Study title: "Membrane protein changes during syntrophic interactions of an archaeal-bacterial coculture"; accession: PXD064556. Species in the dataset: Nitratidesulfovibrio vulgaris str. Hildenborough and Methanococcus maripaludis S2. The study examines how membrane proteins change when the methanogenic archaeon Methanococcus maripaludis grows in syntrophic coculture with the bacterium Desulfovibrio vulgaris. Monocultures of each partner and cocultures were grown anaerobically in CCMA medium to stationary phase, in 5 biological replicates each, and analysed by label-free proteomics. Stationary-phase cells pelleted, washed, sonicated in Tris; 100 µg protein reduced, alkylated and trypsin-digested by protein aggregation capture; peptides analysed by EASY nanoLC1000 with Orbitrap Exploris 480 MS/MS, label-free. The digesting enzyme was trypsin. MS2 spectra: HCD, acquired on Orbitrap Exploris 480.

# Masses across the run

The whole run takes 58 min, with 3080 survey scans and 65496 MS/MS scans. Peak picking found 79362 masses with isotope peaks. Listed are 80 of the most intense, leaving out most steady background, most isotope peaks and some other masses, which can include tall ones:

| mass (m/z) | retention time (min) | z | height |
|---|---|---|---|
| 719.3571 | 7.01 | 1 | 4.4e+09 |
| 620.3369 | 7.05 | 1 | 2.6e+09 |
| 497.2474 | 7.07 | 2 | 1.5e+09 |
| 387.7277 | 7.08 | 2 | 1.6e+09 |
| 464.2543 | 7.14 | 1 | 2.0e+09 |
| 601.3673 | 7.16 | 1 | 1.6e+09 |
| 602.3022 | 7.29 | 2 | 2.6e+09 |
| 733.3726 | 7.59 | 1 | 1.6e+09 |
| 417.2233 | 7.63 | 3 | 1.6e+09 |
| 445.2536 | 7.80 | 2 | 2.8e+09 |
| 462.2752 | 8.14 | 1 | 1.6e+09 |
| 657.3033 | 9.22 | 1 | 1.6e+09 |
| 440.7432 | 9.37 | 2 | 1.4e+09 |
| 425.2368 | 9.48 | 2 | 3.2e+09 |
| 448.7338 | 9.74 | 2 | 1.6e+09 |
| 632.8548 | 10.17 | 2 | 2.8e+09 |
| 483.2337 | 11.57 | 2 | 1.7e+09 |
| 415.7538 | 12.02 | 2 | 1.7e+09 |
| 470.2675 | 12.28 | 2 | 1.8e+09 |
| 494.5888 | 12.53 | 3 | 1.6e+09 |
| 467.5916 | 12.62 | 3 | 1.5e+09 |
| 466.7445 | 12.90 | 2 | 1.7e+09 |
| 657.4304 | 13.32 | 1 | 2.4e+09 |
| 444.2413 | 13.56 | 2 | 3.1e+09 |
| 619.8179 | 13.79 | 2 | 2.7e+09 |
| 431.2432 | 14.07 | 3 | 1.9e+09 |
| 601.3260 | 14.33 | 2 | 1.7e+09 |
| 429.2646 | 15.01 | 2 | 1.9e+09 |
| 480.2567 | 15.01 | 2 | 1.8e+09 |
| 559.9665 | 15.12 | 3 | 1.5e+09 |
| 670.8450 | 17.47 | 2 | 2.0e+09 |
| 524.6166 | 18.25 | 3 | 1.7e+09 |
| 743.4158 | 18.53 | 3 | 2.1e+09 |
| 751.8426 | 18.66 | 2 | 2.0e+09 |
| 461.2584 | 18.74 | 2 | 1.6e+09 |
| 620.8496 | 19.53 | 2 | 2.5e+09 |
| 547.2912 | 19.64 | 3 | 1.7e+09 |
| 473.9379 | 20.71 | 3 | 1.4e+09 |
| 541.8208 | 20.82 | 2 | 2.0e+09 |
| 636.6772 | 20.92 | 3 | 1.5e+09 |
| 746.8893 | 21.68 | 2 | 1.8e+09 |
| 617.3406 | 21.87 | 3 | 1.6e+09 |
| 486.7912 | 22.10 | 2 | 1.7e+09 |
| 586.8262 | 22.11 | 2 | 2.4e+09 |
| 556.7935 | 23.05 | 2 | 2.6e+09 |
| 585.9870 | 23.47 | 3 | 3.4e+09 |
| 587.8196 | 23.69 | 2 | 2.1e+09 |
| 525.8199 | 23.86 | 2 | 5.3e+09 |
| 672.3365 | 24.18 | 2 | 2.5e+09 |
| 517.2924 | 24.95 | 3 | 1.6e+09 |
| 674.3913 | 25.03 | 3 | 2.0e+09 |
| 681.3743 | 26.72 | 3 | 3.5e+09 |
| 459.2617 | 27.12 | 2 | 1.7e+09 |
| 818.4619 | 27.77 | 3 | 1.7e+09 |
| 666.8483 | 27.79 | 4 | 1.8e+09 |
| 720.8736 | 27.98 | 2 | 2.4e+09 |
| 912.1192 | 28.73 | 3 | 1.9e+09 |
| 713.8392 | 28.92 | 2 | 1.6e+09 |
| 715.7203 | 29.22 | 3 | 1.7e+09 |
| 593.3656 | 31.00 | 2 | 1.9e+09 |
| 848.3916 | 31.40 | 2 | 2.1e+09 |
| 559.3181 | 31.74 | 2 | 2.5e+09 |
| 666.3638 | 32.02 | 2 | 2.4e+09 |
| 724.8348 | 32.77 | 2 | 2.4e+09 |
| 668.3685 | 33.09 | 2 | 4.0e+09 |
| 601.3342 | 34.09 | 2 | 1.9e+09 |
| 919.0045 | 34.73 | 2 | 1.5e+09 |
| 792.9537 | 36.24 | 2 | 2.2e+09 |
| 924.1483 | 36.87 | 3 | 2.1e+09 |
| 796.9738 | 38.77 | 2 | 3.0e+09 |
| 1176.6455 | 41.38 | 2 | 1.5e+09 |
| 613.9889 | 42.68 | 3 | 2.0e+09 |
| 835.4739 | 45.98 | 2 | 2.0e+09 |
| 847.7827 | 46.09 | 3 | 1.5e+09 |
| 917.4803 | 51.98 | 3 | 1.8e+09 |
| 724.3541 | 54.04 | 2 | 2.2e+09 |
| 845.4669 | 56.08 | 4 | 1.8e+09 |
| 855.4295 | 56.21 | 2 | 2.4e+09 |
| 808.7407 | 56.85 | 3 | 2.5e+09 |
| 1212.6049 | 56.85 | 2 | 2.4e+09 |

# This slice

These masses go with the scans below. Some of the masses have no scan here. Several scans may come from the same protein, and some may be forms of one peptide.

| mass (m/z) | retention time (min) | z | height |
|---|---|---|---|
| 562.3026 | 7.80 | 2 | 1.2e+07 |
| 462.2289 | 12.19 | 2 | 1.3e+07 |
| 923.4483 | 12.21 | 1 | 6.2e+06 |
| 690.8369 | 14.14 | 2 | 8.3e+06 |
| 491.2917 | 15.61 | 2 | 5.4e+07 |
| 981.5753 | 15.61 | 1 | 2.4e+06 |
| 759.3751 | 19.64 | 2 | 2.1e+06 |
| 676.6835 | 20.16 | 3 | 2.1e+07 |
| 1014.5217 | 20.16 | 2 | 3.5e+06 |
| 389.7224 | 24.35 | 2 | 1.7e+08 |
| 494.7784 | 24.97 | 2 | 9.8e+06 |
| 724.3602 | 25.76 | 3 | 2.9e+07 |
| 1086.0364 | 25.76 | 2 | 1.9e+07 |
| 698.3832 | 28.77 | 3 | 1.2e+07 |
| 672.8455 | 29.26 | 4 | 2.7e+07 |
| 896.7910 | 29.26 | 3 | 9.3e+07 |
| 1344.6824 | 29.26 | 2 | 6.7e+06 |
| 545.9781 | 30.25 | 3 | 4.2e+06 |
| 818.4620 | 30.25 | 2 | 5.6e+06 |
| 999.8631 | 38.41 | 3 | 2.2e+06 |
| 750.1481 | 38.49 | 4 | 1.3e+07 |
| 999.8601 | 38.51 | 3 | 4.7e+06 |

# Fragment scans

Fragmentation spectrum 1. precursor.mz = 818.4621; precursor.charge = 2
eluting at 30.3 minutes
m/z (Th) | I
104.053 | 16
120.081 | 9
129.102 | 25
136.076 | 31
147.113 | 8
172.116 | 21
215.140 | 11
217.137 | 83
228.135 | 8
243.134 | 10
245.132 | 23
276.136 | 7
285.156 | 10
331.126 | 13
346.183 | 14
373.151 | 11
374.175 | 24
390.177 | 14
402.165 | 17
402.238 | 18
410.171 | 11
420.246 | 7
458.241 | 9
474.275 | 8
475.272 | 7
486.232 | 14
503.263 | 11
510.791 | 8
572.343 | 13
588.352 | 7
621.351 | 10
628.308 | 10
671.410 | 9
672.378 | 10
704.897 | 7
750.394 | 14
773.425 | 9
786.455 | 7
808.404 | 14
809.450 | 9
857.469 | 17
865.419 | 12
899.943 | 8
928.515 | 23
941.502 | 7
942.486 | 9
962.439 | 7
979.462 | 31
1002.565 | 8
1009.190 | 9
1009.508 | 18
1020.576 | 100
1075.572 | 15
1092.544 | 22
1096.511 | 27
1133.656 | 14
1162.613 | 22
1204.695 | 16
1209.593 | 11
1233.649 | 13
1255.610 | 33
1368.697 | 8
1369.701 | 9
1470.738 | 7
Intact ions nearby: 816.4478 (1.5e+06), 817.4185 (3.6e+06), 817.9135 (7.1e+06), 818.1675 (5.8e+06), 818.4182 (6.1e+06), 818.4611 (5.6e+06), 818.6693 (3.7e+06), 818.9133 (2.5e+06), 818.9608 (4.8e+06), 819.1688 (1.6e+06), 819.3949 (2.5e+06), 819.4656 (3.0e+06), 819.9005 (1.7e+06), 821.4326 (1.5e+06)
Possible sequences:
1. LNGFAIPEKFVATTK [secure]
From: acetate--CoA ligase (ADP-forming) (acd, Q6M0L7)
Explained peaks: 1020.576: y9, 129.102: y1-H2O, 402.238: y4-H2O, 1204.695: y11, 486.232: b5-NH3, 390.177: int(NGFA), 1133.656: y10, 503.263: b5, 285.156: b3, 120.081: immonium F, 809.450: p-H2O++, 147.113: y1, 510.791: y9++, 228.135: b2, 1002.565: y9-H2O, 704.897: y13++, 420.246: y4, 276.136: int(GFA)
Probable co-eluting peptide: MIEIVDARKEPSTPTMTIYLNDEFKGNR (4+), giving 245.132: b2, 346.183: y3, 374.175: b3, 621.351: y5, 750.394: y6, 865.419: y7, 979.462: y8, 1092.544: y9, 1255.610: y10, 1368.697: y11

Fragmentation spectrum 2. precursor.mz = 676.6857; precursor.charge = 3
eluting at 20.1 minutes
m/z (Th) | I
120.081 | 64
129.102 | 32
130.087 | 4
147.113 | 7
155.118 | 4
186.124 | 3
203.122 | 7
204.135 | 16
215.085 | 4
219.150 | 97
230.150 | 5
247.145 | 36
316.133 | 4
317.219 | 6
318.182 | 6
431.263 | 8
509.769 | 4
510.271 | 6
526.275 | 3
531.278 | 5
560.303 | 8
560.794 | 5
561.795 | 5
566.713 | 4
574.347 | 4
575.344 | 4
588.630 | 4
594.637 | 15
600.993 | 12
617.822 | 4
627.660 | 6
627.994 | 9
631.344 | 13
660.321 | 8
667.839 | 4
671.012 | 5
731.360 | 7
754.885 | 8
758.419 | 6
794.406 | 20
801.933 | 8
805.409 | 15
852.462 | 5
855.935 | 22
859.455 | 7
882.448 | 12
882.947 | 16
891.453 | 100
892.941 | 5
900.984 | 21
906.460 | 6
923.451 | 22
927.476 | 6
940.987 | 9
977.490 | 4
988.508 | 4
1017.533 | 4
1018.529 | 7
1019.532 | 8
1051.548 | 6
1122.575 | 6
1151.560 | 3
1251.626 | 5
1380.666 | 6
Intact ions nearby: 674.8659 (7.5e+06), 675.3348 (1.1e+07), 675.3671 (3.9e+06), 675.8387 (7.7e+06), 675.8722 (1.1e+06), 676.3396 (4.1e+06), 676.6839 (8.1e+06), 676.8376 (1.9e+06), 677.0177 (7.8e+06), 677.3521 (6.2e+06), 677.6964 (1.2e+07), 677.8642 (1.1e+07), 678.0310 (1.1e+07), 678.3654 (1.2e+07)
Possible sequences:
1. FVATTKEEAKEYAENLGK [secure]
From: acetate--CoA ligase (ADP-forming) (acd, Q6M0L7)
Explained peaks: 891.453: y16++, 219.150: a2, 120.081: immonium F, 247.145: b2, 129.102: y1-H2O, 855.935: y15++, 923.451: y8, 794.406: y7, 882.947: y16-NH3++, 204.135: y2, 805.409: y14++, 594.637: y16+++, 631.344: y6, 882.448: y16-H2O++, 940.987: y17++, 627.994: y17+++ 13C, 754.885: y13++, 431.263: y4, 560.303: y5, 147.113: y1, 1380.666: y12, 318.182: b3, 317.219: y3, 1051.548: y9, 906.460: b8, 627.660: y17+++, 1122.575: y10, 561.795: y10++, 1251.626: y11, 230.150: int(TK), 671.012: p-NH3+++, 130.087: y1-NH3, 977.490: b9, 617.822: b11++, 186.124: y2-H2O, 526.275: y9++

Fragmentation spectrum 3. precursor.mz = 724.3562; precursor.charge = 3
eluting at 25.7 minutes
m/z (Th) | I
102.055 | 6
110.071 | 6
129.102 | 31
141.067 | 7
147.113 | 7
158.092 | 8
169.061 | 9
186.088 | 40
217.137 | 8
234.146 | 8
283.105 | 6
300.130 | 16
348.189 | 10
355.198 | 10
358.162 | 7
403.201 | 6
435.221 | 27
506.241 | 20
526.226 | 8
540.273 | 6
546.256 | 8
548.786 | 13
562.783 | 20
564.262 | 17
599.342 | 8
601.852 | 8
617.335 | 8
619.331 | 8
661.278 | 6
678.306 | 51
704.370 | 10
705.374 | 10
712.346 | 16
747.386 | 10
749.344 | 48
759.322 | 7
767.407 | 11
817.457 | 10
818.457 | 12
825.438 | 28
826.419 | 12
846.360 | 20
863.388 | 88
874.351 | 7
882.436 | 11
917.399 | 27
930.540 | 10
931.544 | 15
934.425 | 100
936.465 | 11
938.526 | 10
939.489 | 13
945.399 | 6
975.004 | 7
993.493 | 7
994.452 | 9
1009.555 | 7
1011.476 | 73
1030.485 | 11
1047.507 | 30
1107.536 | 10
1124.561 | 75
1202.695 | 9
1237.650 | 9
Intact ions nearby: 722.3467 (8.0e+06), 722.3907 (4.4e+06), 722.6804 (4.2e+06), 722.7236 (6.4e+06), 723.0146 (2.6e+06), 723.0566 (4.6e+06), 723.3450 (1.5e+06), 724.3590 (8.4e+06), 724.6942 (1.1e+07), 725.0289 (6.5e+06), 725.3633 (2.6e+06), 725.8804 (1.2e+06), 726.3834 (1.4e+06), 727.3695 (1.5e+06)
Possible sequences:
1. ANNPEKIDELLANANESNSK [secure]
From: acetate--CoA ligase (ADP-forming) (acd, Q6M0L7)
Explained peaks: 934.425: y9, 863.388: y8, 1124.561: b10, 1011.476: b9, 678.306: y6, 749.344: y7, 186.088: b2, 129.102: y1-H2O, 1047.507: y10, 435.221: y4, 917.399: y9-NH3, 506.241: b9++, 562.783: b10++, 846.360: y8-NH3, 564.262: y5, 300.130: b3, 767.407: b7, 1030.485: y10-NH3, 936.465: y17++, 882.436: b8, 348.189: y3, 355.198: int(PEK), 747.386: b14++, 1107.536: b10-NH3, 994.452: b9-NH3, 169.061: b2-NH3, 1237.650: b11, 619.331: b11++, 526.226: b5, 234.146: y2, 546.256: y5-H2O, 158.092: a2, 147.113: y1, 993.493: y18++, 358.162: int(IDE), 661.278: y6-NH3, 283.105: b3-NH3, 102.055: immonium E
Probable co-eluting peptide: MISAIILSGGKAER (2+), giving 403.201: b4, 617.335: y6, 704.370: y7, 817.457: y8, 930.540: y9

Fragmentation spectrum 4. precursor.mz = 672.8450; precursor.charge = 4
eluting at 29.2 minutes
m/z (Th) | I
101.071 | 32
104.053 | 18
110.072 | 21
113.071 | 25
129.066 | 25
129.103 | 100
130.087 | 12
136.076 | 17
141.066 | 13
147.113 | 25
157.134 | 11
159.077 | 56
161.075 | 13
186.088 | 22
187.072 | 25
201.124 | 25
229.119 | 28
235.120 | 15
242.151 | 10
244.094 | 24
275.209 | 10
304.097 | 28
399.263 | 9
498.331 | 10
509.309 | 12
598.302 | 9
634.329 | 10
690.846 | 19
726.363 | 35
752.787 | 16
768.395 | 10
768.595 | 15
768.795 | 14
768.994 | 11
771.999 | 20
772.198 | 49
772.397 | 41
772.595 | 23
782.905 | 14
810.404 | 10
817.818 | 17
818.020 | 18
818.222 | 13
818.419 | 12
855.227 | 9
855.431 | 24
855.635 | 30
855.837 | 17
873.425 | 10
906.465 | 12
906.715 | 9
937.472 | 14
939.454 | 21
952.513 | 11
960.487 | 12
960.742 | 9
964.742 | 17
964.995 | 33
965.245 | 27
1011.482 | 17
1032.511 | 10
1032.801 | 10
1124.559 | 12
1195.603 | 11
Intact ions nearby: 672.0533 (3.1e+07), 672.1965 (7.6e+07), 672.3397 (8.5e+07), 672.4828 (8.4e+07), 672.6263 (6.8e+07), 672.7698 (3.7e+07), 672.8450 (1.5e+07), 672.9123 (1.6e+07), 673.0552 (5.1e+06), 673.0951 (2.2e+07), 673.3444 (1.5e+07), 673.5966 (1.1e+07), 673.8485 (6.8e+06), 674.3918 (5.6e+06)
Against scan 3, this peptide measures about 517.30 Da heavier. Recurring here: scan 3's b2, b9, b10 and y1. Shifted by that mass: scan 3's y4 to 952.513 (y8 here), y6 to 1195.603 (y10 here).
Possible sequences:
1. ANNPEKIDELLANANESNSKEFLK [probable]
From: acetate--CoA ligase (ADP-forming) (acd, Q6M0L7)
Explained peaks: 129.103: y1-H2O, 726.363: y13++, 147.113: y1, 186.088: b2, 690.846: y12++, 1011.482: b9, 782.905: y14++, 130.087: y1-NH3, 1124.559: b10, 952.513: y8, 1195.603: y10, 810.404: b22+++, 598.302: y10++

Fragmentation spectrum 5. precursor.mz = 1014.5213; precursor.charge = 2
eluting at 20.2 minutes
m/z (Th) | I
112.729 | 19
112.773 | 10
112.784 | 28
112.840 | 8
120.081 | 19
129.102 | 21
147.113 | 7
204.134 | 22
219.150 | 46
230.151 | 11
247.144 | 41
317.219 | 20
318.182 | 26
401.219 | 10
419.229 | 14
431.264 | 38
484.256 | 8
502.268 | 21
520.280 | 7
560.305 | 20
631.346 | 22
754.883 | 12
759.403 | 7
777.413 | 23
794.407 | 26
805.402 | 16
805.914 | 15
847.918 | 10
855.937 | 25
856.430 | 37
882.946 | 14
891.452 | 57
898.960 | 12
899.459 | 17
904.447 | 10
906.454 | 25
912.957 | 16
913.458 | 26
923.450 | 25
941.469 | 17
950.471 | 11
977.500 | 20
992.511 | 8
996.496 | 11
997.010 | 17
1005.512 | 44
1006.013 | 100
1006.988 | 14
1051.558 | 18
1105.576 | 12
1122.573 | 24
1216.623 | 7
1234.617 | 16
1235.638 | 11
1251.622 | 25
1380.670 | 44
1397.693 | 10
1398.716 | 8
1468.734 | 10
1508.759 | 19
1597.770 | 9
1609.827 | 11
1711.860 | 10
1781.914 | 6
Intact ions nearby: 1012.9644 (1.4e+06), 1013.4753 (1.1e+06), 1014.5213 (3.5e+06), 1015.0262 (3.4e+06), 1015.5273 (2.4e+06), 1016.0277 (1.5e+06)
Same neutral mass as scan 2, in a different charge state and at about the same time. Recurring here: that scan's y9, y10, y11, y12, y13++, y14++, y15++ and y16++.
Possible sequences:
1. FVATTKEEAKEYAENLGK [secure]
From: acetate--CoA ligase (ADP-forming) (acd, Q6M0L7)
Explained peaks: 1006.013: p-NH3++, 891.452: y16++, 219.150: a2, 1005.512: p-H2O++, 1380.670: y12, 247.144: b2, 431.264: y4, 318.182: b3, 794.407: y7, 913.458: b16++ 13C, 1251.622: y11, 855.937: y15++, 906.454: b8, 923.450: y8, 1122.573: y10, 777.413: b7, 631.346: y6, 204.134: y2, 129.102: y1-H2O, 502.268: b5-H2O, 560.305: y5, 317.219: y3, 977.500: b9, 120.081: immonium F, 1508.759: y13, 1051.558: y9, 941.469: b17++, 912.957: b16++, 805.402: y14++, 1234.617: b11, 419.229: b4, 882.946: y16-NH3++, 754.883: y13++, 1105.576: b10, 230.151: int(TK), 1609.827: y14, 904.447: b16-NH3++, 1468.734: b13, 401.219: b4-H2O, 1397.693: b12, 1597.770: b14, 759.403: b7-H2O, 1216.623: b11-H2O, 147.113: y1, 520.280: b5, 1781.914: y16

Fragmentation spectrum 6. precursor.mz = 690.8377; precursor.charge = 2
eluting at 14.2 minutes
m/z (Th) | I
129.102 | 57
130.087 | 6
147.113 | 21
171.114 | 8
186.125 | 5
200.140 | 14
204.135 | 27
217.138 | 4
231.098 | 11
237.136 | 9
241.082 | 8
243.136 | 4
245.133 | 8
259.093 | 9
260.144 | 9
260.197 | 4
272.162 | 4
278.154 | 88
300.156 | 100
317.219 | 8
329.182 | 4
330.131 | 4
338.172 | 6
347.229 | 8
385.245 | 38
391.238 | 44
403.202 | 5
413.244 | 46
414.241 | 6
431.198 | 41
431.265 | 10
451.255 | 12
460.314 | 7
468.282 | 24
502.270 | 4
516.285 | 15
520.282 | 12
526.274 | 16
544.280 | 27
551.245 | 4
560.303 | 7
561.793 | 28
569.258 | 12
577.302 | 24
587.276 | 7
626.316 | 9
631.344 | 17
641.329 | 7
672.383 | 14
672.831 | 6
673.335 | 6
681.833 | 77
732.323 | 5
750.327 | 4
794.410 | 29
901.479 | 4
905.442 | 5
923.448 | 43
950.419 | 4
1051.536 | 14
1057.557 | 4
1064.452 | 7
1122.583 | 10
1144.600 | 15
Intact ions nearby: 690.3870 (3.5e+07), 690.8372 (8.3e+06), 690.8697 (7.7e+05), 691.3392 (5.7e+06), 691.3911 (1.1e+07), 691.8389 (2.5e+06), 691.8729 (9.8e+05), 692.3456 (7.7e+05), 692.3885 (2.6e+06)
Against scan 5, the neutral mass is about 647.37 Da lighter. Recurring here: scan 5's y3, y4, y5, y6, y7, y8, y9 and y10. Moved by the same mass: that scan's b8 to 259.093 (b2 here), b9 to 330.131 (b3 here), b12 to 750.327 (b6 here), b14 to 950.419 (b8 here).
Possible sequences:
1. EEAKEYAENLGK [secure]
From: acetate--CoA ligase (ADP-forming) (acd, Q6M0L7)
Explained peaks: 681.833: p-H2O++, 129.102: y1-H2O, 923.448: y8, 794.410: y7, 561.793: y10++, 204.135: y2, 147.113: y1, 631.344: y6, 526.274: y9++, 1051.536: y9, 569.258: b5-H2O, 231.098: a2, 1122.583: y10, 431.265: y4, 259.093: b2, 626.316: y11++, 241.082: b2-H2O, 317.219: y3, 1064.452: b9, 587.276: b5, 560.303: y5, 414.241: y4-NH3, 130.087: y1-NH3, 905.442: y8-H2O, 732.323: b6-H2O, 186.125: y2-H2O, 330.131: b3, 950.419: b8, 329.182: int(EAK), 750.327: b6

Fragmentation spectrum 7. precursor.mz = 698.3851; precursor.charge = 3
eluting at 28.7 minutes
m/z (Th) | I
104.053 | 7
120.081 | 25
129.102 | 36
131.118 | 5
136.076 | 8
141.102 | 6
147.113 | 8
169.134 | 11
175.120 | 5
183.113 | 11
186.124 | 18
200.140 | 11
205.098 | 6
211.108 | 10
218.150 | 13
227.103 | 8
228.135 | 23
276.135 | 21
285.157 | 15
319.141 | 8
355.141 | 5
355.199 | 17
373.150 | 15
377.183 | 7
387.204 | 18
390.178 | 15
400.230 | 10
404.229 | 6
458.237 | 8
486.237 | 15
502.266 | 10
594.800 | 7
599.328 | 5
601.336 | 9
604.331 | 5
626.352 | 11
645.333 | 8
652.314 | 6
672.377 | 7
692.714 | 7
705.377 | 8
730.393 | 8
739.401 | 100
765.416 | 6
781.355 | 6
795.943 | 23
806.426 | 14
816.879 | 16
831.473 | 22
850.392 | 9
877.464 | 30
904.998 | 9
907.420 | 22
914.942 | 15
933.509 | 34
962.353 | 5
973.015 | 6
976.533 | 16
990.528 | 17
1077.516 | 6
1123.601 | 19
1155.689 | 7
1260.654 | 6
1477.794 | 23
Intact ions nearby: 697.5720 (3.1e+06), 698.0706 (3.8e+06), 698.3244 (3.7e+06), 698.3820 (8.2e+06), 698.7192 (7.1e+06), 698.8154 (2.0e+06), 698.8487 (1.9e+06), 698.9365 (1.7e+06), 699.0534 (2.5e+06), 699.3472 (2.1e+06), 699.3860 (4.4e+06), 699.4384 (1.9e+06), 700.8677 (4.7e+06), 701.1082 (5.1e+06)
Relative to scan 1, the neutral mass is about 457.22 Da heavier. Shared peaks include that scan's b2, b3 and y1. Shifted by that mass, divided by the ion's charge: scan 1's y4 to 877.464 (y8 here), y9 to 1477.794 (y13 here), y9++ to 739.401 (y13++ here), y13++ to 933.509 (y17++ here).
Possible sequences:
1. LNGFAIPEKFVATTKEEAK [secure]
From: acetate--CoA ligase (ADP-forming) (acd, Q6M0L7)
Explained peaks: 739.401: y13++, 129.102: y1-H2O, 933.509: y17++, 877.464: y8, 120.081: immonium F, 1477.794: y13, 795.943: y14++, 228.135: b2, 276.135: int(GFA), 1123.601: y10, 990.528: y18++, 355.199: int(PEK), 976.533: y9, 285.157: b3, 390.178: int(NGFA), 486.237: b5-NH3, 806.426: y7, 218.150: y2, 200.140: a2, 626.352: y11++, 502.266: int(PEKF), 211.108: b2-NH3, 904.998: y16++, 601.336: int(PEKFV), 147.113: y1, 319.141: int(NGF), 227.103: int(PE), 705.377: y6, 730.393: y13-H2O++, 692.714: p-NH3+++, 672.377: int(PEKFVA), 205.098: int(GF), 604.331: y5

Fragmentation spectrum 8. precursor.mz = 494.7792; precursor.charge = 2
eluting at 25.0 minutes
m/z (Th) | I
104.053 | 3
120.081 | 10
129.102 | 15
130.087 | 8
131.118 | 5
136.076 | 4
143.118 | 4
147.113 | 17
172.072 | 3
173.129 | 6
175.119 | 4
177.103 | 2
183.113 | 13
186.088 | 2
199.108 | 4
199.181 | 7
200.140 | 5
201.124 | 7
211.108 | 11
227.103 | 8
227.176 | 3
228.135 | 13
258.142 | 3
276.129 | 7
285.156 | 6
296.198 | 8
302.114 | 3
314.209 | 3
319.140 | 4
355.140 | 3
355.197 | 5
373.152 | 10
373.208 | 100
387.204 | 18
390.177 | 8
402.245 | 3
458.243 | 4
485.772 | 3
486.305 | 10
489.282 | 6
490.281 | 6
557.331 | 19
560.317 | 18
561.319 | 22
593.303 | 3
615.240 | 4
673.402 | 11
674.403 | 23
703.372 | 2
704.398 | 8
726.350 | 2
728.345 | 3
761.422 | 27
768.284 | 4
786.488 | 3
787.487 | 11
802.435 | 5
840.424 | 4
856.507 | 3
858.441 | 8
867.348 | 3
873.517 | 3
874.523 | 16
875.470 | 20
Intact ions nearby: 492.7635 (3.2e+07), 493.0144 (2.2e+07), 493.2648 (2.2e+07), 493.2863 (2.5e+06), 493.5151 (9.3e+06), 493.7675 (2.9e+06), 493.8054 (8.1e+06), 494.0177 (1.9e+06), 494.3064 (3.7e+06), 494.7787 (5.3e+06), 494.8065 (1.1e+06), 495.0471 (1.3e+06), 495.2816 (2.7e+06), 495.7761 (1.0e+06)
Relative to scan 1, this peptide measures about 647.37 Da lighter. The peaks in common include scan 1's b2, b3 and y1. Shifted by that mass: that scan's y9 to 373.208 (y3 here), y11 to 557.331 (y5 here).
Possible sequences:
1. LNGFAIPEK [secure]
From: acetate--CoA ligase (ADP-forming) (acd, Q6M0L7)
Explained peaks: 373.208: y3, 761.422: y7, 875.470: y8, 557.331: y5, 147.113: y1, 129.102: y1-H2O, 228.135: b2, 211.108: b2-NH3, 120.081: immonium F, 227.103: int(PE), 390.177: int(NGFA), 858.441: y8-NH3, 704.398: y6, 130.087: y1-NH3, 285.156: b3, 355.197: y3-H2O, 200.140: a2, 319.140: int(NGF), 199.108: int(PE-CO), 485.772: p-H2O++, 172.072: int(NG), 258.142: y2-H2O
Probable co-eluting peptide: ISIIASGGIR (2+), giving 175.119: y1, 201.124: b2, 314.209: b3, 402.245: y4, 489.282: y5, 560.317: y6, 673.402: y7, 786.488: y8, 873.517: y9

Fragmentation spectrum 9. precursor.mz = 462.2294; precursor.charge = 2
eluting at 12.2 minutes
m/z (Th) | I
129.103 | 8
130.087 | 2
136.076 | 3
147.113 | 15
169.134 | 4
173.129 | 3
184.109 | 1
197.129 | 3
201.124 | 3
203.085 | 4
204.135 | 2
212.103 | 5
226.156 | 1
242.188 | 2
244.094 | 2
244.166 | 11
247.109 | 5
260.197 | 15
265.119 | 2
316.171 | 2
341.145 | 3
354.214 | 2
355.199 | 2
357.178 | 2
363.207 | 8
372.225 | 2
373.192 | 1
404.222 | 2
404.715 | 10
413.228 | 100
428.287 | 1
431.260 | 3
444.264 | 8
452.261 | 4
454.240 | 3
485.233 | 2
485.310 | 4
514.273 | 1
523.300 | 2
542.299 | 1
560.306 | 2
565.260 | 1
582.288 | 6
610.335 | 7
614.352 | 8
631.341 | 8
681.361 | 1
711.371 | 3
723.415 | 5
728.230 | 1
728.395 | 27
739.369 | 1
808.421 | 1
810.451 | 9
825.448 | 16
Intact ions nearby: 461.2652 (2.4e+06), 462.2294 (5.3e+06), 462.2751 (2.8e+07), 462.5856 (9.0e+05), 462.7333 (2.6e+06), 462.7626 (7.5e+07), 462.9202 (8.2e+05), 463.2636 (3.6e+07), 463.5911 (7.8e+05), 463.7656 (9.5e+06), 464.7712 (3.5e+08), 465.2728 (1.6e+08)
Relative to scan 6, the neutral mass is about 457.22 Da lighter. Recurring here: scan 6's y1, y2, y4, y5 and y6.
Possible sequences:
1. EYAENLGK [probable]
From: acetate--CoA ligase (ADP-forming) (acd, Q6M0L7)
Explained peaks: 147.113: y1, 631.341: y6, 129.103: y1-H2O, 136.076: immonium Y, 431.260: y4, 560.306: y5, 204.135: y2, 265.119: a2, 130.087: y1-NH3, 316.171: y6++, 542.299: y5-H2O
Probable co-eluting peptide: VPNELQPK (2+), giving 197.129: b2, 244.166: y2, 372.225: y3, 485.310: y4, 614.352: y5, 681.361: b6, 728.395: y6, 825.448: y7

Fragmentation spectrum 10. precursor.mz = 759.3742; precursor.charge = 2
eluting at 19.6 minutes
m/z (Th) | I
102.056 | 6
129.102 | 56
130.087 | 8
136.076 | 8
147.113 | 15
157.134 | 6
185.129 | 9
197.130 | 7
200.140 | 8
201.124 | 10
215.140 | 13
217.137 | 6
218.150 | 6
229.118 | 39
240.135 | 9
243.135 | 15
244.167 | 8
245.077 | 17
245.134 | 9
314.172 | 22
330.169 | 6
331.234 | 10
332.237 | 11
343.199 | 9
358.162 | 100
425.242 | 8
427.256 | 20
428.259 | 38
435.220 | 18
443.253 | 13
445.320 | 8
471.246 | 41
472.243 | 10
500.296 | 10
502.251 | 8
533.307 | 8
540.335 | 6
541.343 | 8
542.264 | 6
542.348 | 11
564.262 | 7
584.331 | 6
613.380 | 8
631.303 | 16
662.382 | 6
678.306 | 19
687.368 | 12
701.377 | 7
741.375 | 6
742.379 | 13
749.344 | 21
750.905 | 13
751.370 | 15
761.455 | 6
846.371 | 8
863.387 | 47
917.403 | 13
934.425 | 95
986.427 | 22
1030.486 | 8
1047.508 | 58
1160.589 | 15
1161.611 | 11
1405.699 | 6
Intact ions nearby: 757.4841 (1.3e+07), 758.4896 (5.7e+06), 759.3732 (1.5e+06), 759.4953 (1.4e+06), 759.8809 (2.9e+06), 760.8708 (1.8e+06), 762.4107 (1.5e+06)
Against scan 3, this peptide measures about 653.31 Da lighter. Shared peaks include scan 3's y1, y4, y5, y6, y7, y8, y9 and y10. Moved by the same mass: that scan's b8 to 229.118 (b2 here), b9 to 358.162 (b3 here), b10 to 471.246 (b4 here), b11 to 584.331 (b5 here).
Possible sequences:
1. IDELLANANESNSK [probable]
From: acetate--CoA ligase (ADP-forming) (acd, Q6M0L7)
Explained peaks: 358.162: b3, 934.425: y9, 1047.508: y10, 129.102: y1-H2O, 863.387: y8, 471.246: b4, 229.118: b2, 749.344: y7, 427.256: int(ELLA), 678.306: y6, 435.220: y4, 245.077: int(DE), 1160.589: y11, 243.135: int(EL), 147.113: y1, 215.140: int(EL-CO), 443.253: a4, 917.403: y9-NH3, 201.124: a2, 185.129: int(LA), 130.087: y1-NH3, 1030.486: y10-NH3, 564.262: y5, 102.056: immonium E, 330.169: a3, 584.331: b5, 157.134: int(LA-CO)

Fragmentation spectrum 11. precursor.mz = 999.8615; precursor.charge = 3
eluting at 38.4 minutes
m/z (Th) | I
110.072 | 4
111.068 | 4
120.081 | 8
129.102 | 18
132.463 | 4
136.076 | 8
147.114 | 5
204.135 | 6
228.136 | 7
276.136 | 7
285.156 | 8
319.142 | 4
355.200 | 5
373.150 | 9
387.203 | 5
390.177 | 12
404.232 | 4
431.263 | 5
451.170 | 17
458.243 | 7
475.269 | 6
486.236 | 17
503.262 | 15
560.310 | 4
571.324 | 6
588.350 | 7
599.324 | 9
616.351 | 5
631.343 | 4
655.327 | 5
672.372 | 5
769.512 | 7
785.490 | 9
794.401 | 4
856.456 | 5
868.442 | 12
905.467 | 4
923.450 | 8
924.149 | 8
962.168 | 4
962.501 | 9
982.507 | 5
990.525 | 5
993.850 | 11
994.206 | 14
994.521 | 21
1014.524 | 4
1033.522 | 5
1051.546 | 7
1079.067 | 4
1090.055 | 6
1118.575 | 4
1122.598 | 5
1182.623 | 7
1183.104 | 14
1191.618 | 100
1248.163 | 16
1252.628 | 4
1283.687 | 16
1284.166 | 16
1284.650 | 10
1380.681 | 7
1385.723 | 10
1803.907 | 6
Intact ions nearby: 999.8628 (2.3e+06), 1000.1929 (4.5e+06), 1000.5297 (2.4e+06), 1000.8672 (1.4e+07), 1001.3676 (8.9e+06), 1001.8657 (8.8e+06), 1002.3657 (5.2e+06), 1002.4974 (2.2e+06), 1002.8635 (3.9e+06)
Against scan 7, the neutral mass is about 904.43 Da heavier. Shared peaks include that scan's b2, b3 and y1. Moved by the same mass, divided by the ion's charge: that scan's y2 to 1122.598 (y10 here), y13++ to 1191.618 (y21++ here), y14++ to 1248.163 (y22++ here), y17++ to 1385.723 (y25++ here).
Possible sequences:
1. LNGFAIPEKFVATTKEEAKEYAENLGK [secure]
From: acetate--CoA ligase (ADP-forming) (acd, Q6M0L7)
Explained peaks: 1191.618: y21++, 129.102: y1-H2O, 486.236: b5-NH3, 1283.687: y23++, 1284.166: b23++, 1248.163: y22++, 503.262: b5, 1183.104: y21-NH3++, 390.177: int(NGFA), 993.850: p-H2O+++, 1385.723: y25++, 962.501: y26+++ 13C, 599.324: b6-NH3, 285.156: b3, 136.076: immonium Y, 923.450: y8, 924.149: y25+++, 120.081: immonium F, 228.136: b2, 1380.681: y12, 1182.623: y21-H2O++, 1051.546: y9, 588.350: a6, 276.136: int(GFA), 204.135: y2, 475.269: a5, 1033.522: y9-H2O, 672.372: int(PEKFVA), 616.351: b6, 431.263: y4, 355.200: int(PEK), 1122.598: y10, 147.114: y1, 1014.524: y18++, 631.343: y6, 962.168: y26+++, 794.401: y7, 319.142: int(NGF), 560.310: y5

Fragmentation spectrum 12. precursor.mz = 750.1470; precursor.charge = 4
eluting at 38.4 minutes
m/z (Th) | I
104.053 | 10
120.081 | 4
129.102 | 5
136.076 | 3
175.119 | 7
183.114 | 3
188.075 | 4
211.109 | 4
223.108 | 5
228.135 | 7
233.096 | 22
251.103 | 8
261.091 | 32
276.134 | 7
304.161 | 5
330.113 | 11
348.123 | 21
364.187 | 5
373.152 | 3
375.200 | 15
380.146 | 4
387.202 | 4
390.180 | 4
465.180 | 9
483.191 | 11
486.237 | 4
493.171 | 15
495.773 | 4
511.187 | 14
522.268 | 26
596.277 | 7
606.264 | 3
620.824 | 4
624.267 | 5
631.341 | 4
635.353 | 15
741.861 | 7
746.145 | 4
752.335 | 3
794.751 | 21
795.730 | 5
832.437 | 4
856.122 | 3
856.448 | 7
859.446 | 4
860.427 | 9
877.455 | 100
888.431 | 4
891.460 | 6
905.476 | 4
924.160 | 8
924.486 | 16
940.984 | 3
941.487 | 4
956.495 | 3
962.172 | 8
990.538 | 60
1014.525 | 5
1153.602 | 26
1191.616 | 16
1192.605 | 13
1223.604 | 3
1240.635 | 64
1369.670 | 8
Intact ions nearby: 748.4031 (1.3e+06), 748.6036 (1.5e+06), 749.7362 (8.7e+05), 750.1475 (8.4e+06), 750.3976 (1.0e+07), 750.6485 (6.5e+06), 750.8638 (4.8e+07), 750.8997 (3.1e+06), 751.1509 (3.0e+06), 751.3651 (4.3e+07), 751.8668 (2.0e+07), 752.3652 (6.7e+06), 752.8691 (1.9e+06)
Same neutral mass as scan 11, in a different charge state and at about the same time. Shared peaks include scan 11's b2, y6, y18++, y21++, y25+++ and y26+++.
Possible sequences:
1. LNGFAIPEKFVATTKEEAKEYAENLGK [probable]
From: acetate--CoA ligase (ADP-forming) (acd, Q6M0L7)
Explained peaks: 794.751: y21+++, 1191.616: y21++, 635.353: b12-H2O++, 924.160: y25+++, 962.172: y26+++, 856.448: b23+++, 228.135: b2, 891.460: y16++, 129.102: y1-H2O, 1014.525: y18++, 486.237: b5-NH3, 941.487: y17++ 13C, 832.437: y22+++, 211.109: b2-NH3, 120.081: immonium F, 631.341: y6, 136.076: immonium Y, 940.984: y17++, 856.122: y23+++
Probable co-eluting peptide: MESYIQNLFAER (2+), giving 175.119: y1, 261.091: b2, 304.161: y2, 348.123: b3, 375.200: y3, 511.187: b4, 522.268: y4, 752.335: b6, 877.455: y7, 990.538: y8, 1153.602: y9, 1240.635: y10

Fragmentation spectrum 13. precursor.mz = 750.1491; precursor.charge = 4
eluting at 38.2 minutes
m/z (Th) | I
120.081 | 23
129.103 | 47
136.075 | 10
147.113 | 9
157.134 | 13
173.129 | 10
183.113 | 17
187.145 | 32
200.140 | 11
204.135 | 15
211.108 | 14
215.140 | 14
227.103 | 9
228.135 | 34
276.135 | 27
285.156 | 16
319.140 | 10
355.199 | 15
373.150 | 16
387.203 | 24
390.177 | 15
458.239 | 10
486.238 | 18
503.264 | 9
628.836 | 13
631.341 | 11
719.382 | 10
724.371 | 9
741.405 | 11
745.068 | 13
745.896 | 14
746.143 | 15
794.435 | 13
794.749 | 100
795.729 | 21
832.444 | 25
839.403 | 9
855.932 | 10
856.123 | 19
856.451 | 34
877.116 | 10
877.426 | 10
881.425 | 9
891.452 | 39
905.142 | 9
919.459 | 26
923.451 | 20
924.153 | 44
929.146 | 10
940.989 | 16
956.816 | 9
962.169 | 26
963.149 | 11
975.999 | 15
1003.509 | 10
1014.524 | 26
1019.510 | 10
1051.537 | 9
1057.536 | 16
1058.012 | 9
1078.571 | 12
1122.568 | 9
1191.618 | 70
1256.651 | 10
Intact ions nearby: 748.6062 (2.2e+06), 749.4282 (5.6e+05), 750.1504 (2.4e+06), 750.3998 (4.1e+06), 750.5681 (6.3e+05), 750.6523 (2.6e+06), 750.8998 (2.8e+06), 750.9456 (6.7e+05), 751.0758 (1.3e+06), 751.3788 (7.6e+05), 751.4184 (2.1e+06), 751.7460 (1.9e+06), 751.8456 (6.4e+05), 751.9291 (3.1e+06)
Same neutral mass as scan 11, in a different charge state and at about the same time. Recurring here: scan 11's y2, y6, y8, y9, y18++, y21++, y25+++ and y26+++.
Possible sequences:
1. LNGFAIPEKFVATTKEEAKEYAENLGK [secure]
From: acetate--CoA ligase (ADP-forming) (acd, Q6M0L7)
Explained peaks: 794.749: y21+++, 1191.618: y21++, 129.103: y1-H2O, 924.153: y25+++, 891.452: y16++, 228.135: b2, 856.451: b23+++, 276.135: int(GFA), 1014.524: y18++, 962.169: y26+++, 832.444: y22+++, 120.081: immonium F, 923.451: y8, 856.123: y23+++, 486.238: b5-NH3, 940.989: y17++, 285.156: b3, 355.199: int(PEK), 390.177: int(NGFA), 746.143: p-NH3++++ 13C, 204.135: y2, 211.108: b2-NH3, 745.896: p-NH3++++, 1078.571: y19++, 200.140: a2, 631.341: y6, 136.075: immonium Y, 319.140: int(NGF), 719.382: y19+++, 855.932: y15++, 147.113: y1, 227.103: int(PE), 1051.537: y9, 905.142: y24+++, 503.264: b5

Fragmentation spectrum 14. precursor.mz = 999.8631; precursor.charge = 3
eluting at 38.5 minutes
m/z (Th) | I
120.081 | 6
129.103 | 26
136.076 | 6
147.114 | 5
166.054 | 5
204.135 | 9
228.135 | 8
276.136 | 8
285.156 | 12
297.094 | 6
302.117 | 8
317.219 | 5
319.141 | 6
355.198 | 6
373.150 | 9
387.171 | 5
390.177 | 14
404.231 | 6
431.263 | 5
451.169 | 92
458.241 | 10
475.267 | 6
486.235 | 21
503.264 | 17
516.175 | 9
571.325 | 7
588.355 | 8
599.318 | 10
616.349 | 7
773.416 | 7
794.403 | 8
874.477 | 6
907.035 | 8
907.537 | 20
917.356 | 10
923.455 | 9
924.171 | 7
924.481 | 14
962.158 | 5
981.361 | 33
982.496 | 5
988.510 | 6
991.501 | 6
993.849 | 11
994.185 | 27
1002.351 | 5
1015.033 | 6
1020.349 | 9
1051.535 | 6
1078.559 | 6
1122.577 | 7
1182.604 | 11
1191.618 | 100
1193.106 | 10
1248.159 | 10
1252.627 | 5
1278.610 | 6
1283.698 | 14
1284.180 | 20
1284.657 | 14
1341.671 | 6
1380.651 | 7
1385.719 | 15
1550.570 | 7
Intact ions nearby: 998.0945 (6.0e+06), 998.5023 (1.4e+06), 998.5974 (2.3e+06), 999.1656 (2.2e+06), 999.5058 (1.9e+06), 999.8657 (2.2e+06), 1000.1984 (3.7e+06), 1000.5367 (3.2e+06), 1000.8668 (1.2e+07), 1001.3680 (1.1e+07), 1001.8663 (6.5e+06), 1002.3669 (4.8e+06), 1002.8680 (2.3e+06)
The same neutral mass as scan 13, in a different charge state and at about the same time. Shared peaks include that scan's b3, b5, y1, y2, y8, y9, y19++ and y21++.
Possible sequences:
1. LNGFAIPEKFVATTKEEAKEYAENLGK [secure]
From: acetate--CoA ligase (ADP-forming) (acd, Q6M0L7)
Explained peaks: 1191.618: y21++, 994.185: p-NH3+++, 129.103: y1-H2O, 486.235: b5-NH3, 1284.180: b23++, 503.264: b5, 1385.719: y25++, 1283.698: y23++, 390.177: int(NGFA), 285.156: b3, 1182.604: y21-H2O++, 993.849: p-H2O+++, 599.318: b6-NH3, 1248.159: y22++, 923.455: y8, 204.135: y2, 228.135: b2, 276.136: int(GFA), 588.355: a6, 794.403: y7, 616.349: b6, 1380.651: y12, 1122.577: y10, 475.267: a5, 1051.535: y9, 120.081: immonium F, 1078.559: y19++, 136.076: immonium Y, 355.198: int(PEK), 319.141: int(NGF), 317.219: y3, 431.263: y4, 147.114: y1

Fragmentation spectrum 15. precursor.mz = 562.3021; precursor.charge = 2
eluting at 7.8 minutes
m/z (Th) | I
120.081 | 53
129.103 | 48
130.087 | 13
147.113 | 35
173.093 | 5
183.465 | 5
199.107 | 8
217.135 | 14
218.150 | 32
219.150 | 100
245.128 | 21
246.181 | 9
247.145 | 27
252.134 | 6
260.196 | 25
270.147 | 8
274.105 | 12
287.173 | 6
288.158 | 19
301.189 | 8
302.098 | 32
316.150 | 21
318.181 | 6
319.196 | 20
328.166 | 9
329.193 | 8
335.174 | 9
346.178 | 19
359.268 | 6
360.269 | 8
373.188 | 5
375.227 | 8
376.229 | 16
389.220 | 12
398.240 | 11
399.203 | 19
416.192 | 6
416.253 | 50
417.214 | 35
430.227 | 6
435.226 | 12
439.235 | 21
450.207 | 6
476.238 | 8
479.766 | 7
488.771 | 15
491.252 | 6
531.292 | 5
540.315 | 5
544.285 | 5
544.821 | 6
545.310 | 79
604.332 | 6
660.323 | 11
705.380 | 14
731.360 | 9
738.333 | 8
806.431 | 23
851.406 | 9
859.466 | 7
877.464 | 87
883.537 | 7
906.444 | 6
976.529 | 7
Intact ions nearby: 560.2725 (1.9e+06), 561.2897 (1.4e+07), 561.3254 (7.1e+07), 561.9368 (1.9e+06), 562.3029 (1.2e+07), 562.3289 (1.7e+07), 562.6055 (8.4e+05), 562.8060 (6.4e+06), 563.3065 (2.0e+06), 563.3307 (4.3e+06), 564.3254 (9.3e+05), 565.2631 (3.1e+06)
Compared with scan 5, the neutral mass is about 904.44 Da lighter. Shared peaks include scan 5's b2, b3 and y1. Shifted by that mass, divided by the ion's charge: scan 5's y12 to 476.238 (y4 here), y13 to 604.332 (y5 here), y14 to 705.380 (y6 here), y16 to 877.464 (y8 here), y16++ to 439.235 (y8++ here).
Possible sequences:
1. FVATTKEEAK [probable]
From: acetate--CoA ligase (ADP-forming) (acd, Q6M0L7)
Explained peaks: 219.150: a2, 877.464: y8, 120.081: immonium F, 129.103: y1-H2O, 147.113: y1, 218.150: y2, 247.145: b2, 806.431: y7, 439.235: y8++, 488.771: y9++, 705.380: y6, 130.087: y1-NH3, 476.238: y4, 976.529: y9, 479.766: y9-H2O++, 430.227: y8-H2O++, 318.181: b3, 604.332: y5, 173.093: int(AT)

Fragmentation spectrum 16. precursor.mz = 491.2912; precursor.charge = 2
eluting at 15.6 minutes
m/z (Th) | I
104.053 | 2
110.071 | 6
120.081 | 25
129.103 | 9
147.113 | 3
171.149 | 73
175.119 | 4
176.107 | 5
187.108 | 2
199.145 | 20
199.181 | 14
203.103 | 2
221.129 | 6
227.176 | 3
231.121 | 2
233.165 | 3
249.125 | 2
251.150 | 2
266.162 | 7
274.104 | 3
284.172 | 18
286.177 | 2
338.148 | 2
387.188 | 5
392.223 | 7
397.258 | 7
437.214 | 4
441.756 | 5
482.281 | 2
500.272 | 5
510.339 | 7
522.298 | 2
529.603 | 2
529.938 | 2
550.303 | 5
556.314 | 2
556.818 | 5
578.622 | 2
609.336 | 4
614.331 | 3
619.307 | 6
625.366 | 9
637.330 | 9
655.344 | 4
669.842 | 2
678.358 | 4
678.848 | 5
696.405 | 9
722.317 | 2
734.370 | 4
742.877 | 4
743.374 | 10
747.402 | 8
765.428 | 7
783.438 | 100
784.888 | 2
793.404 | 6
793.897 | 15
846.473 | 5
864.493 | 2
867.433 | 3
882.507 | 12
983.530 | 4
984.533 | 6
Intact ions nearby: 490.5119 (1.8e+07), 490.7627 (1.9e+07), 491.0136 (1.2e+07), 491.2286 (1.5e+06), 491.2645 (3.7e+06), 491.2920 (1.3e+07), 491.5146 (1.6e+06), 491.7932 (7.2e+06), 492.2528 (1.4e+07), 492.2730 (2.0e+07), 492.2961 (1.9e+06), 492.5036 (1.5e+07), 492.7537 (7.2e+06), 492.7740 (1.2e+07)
Possible sequences:
1. VVSADILHK [secure]
From: acetate--CoA ligase (ADP-forming) (acd, Q6M0L7)
Explained peaks: 783.438: y7, 171.149: a2, 199.145: b2, 284.172: y2, 882.507: y8, 696.405: y6, 625.366: y5, 129.103: y1-H2O, 397.258: y3, 765.428: y7-H2O, 510.339: y4, 266.162: y2-H2O, 392.223: y7++, 110.071: immonium H, 441.756: y8++, 387.188: int(SADI), 147.113: y1, 274.104: int(SAD), 286.177: b3, 864.493: y8-H2O, 187.108: int(VS), 482.281: p-H2O++, 251.150: int(LH)
Probable co-eluting peptide: IIFTEEDKHVKESVER (4+), giving 175.119: y1, 227.176: b2, 619.307: y5, 747.402: y6, 846.473: y7, 983.530: y8

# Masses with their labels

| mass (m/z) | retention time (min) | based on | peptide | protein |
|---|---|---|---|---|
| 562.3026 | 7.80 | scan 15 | FVATTKEEAK | acd |
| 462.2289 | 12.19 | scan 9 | EYAENLGK | acd |
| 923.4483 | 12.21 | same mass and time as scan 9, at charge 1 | EYAENLGK | acd |
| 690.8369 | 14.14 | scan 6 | EEAKEYAENLGK | acd |
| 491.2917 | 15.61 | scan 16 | VVSADILHK | acd |
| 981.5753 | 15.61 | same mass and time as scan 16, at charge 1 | VVSADILHK | acd |
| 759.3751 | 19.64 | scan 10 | IDELLANANESNSK | acd |
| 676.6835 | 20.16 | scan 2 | FVATTKEEAKEYAENLGK | acd |
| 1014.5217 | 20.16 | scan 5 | FVATTKEEAKEYAENLGK | acd |
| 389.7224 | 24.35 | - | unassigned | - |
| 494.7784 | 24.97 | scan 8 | LNGFAIPEK | acd |
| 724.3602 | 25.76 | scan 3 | ANNPEKIDELLANANESNSK | acd |
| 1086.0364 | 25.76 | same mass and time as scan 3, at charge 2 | ANNPEKIDELLANANESNSK | acd |
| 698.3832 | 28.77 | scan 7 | LNGFAIPEKFVATTKEEAK | acd |
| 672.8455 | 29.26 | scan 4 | ANNPEKIDELLANANESNSKEFLK | acd |
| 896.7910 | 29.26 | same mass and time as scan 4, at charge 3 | ANNPEKIDELLANANESNSKEFLK | acd |
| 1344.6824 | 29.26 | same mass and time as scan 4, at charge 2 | ANNPEKIDELLANANESNSKEFLK | acd |
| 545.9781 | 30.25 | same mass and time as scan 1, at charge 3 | LNGFAIPEKFVATTK | acd |
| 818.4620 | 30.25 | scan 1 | LNGFAIPEKFVATTK | acd |
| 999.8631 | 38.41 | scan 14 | LNGFAIPEKFVATTKEEAKEYAENLGK | acd |
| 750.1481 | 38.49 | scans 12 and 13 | LNGFAIPEKFVATTKEEAKEYAENLGK | acd |
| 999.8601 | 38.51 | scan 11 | LNGFAIPEKFVATTKEEAKEYAENLGK | acd |

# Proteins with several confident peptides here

- Scans 1, 2, 3, 4, 5, 6, 7, 8, 9, 10, 11, 12, 13, 14, 15 and 16: 12 peptides of acetate--CoA ligase (ADP-forming) (acd, Q6M0L7). These scans cover residues 476-526 and 531-539 of its 702 residues.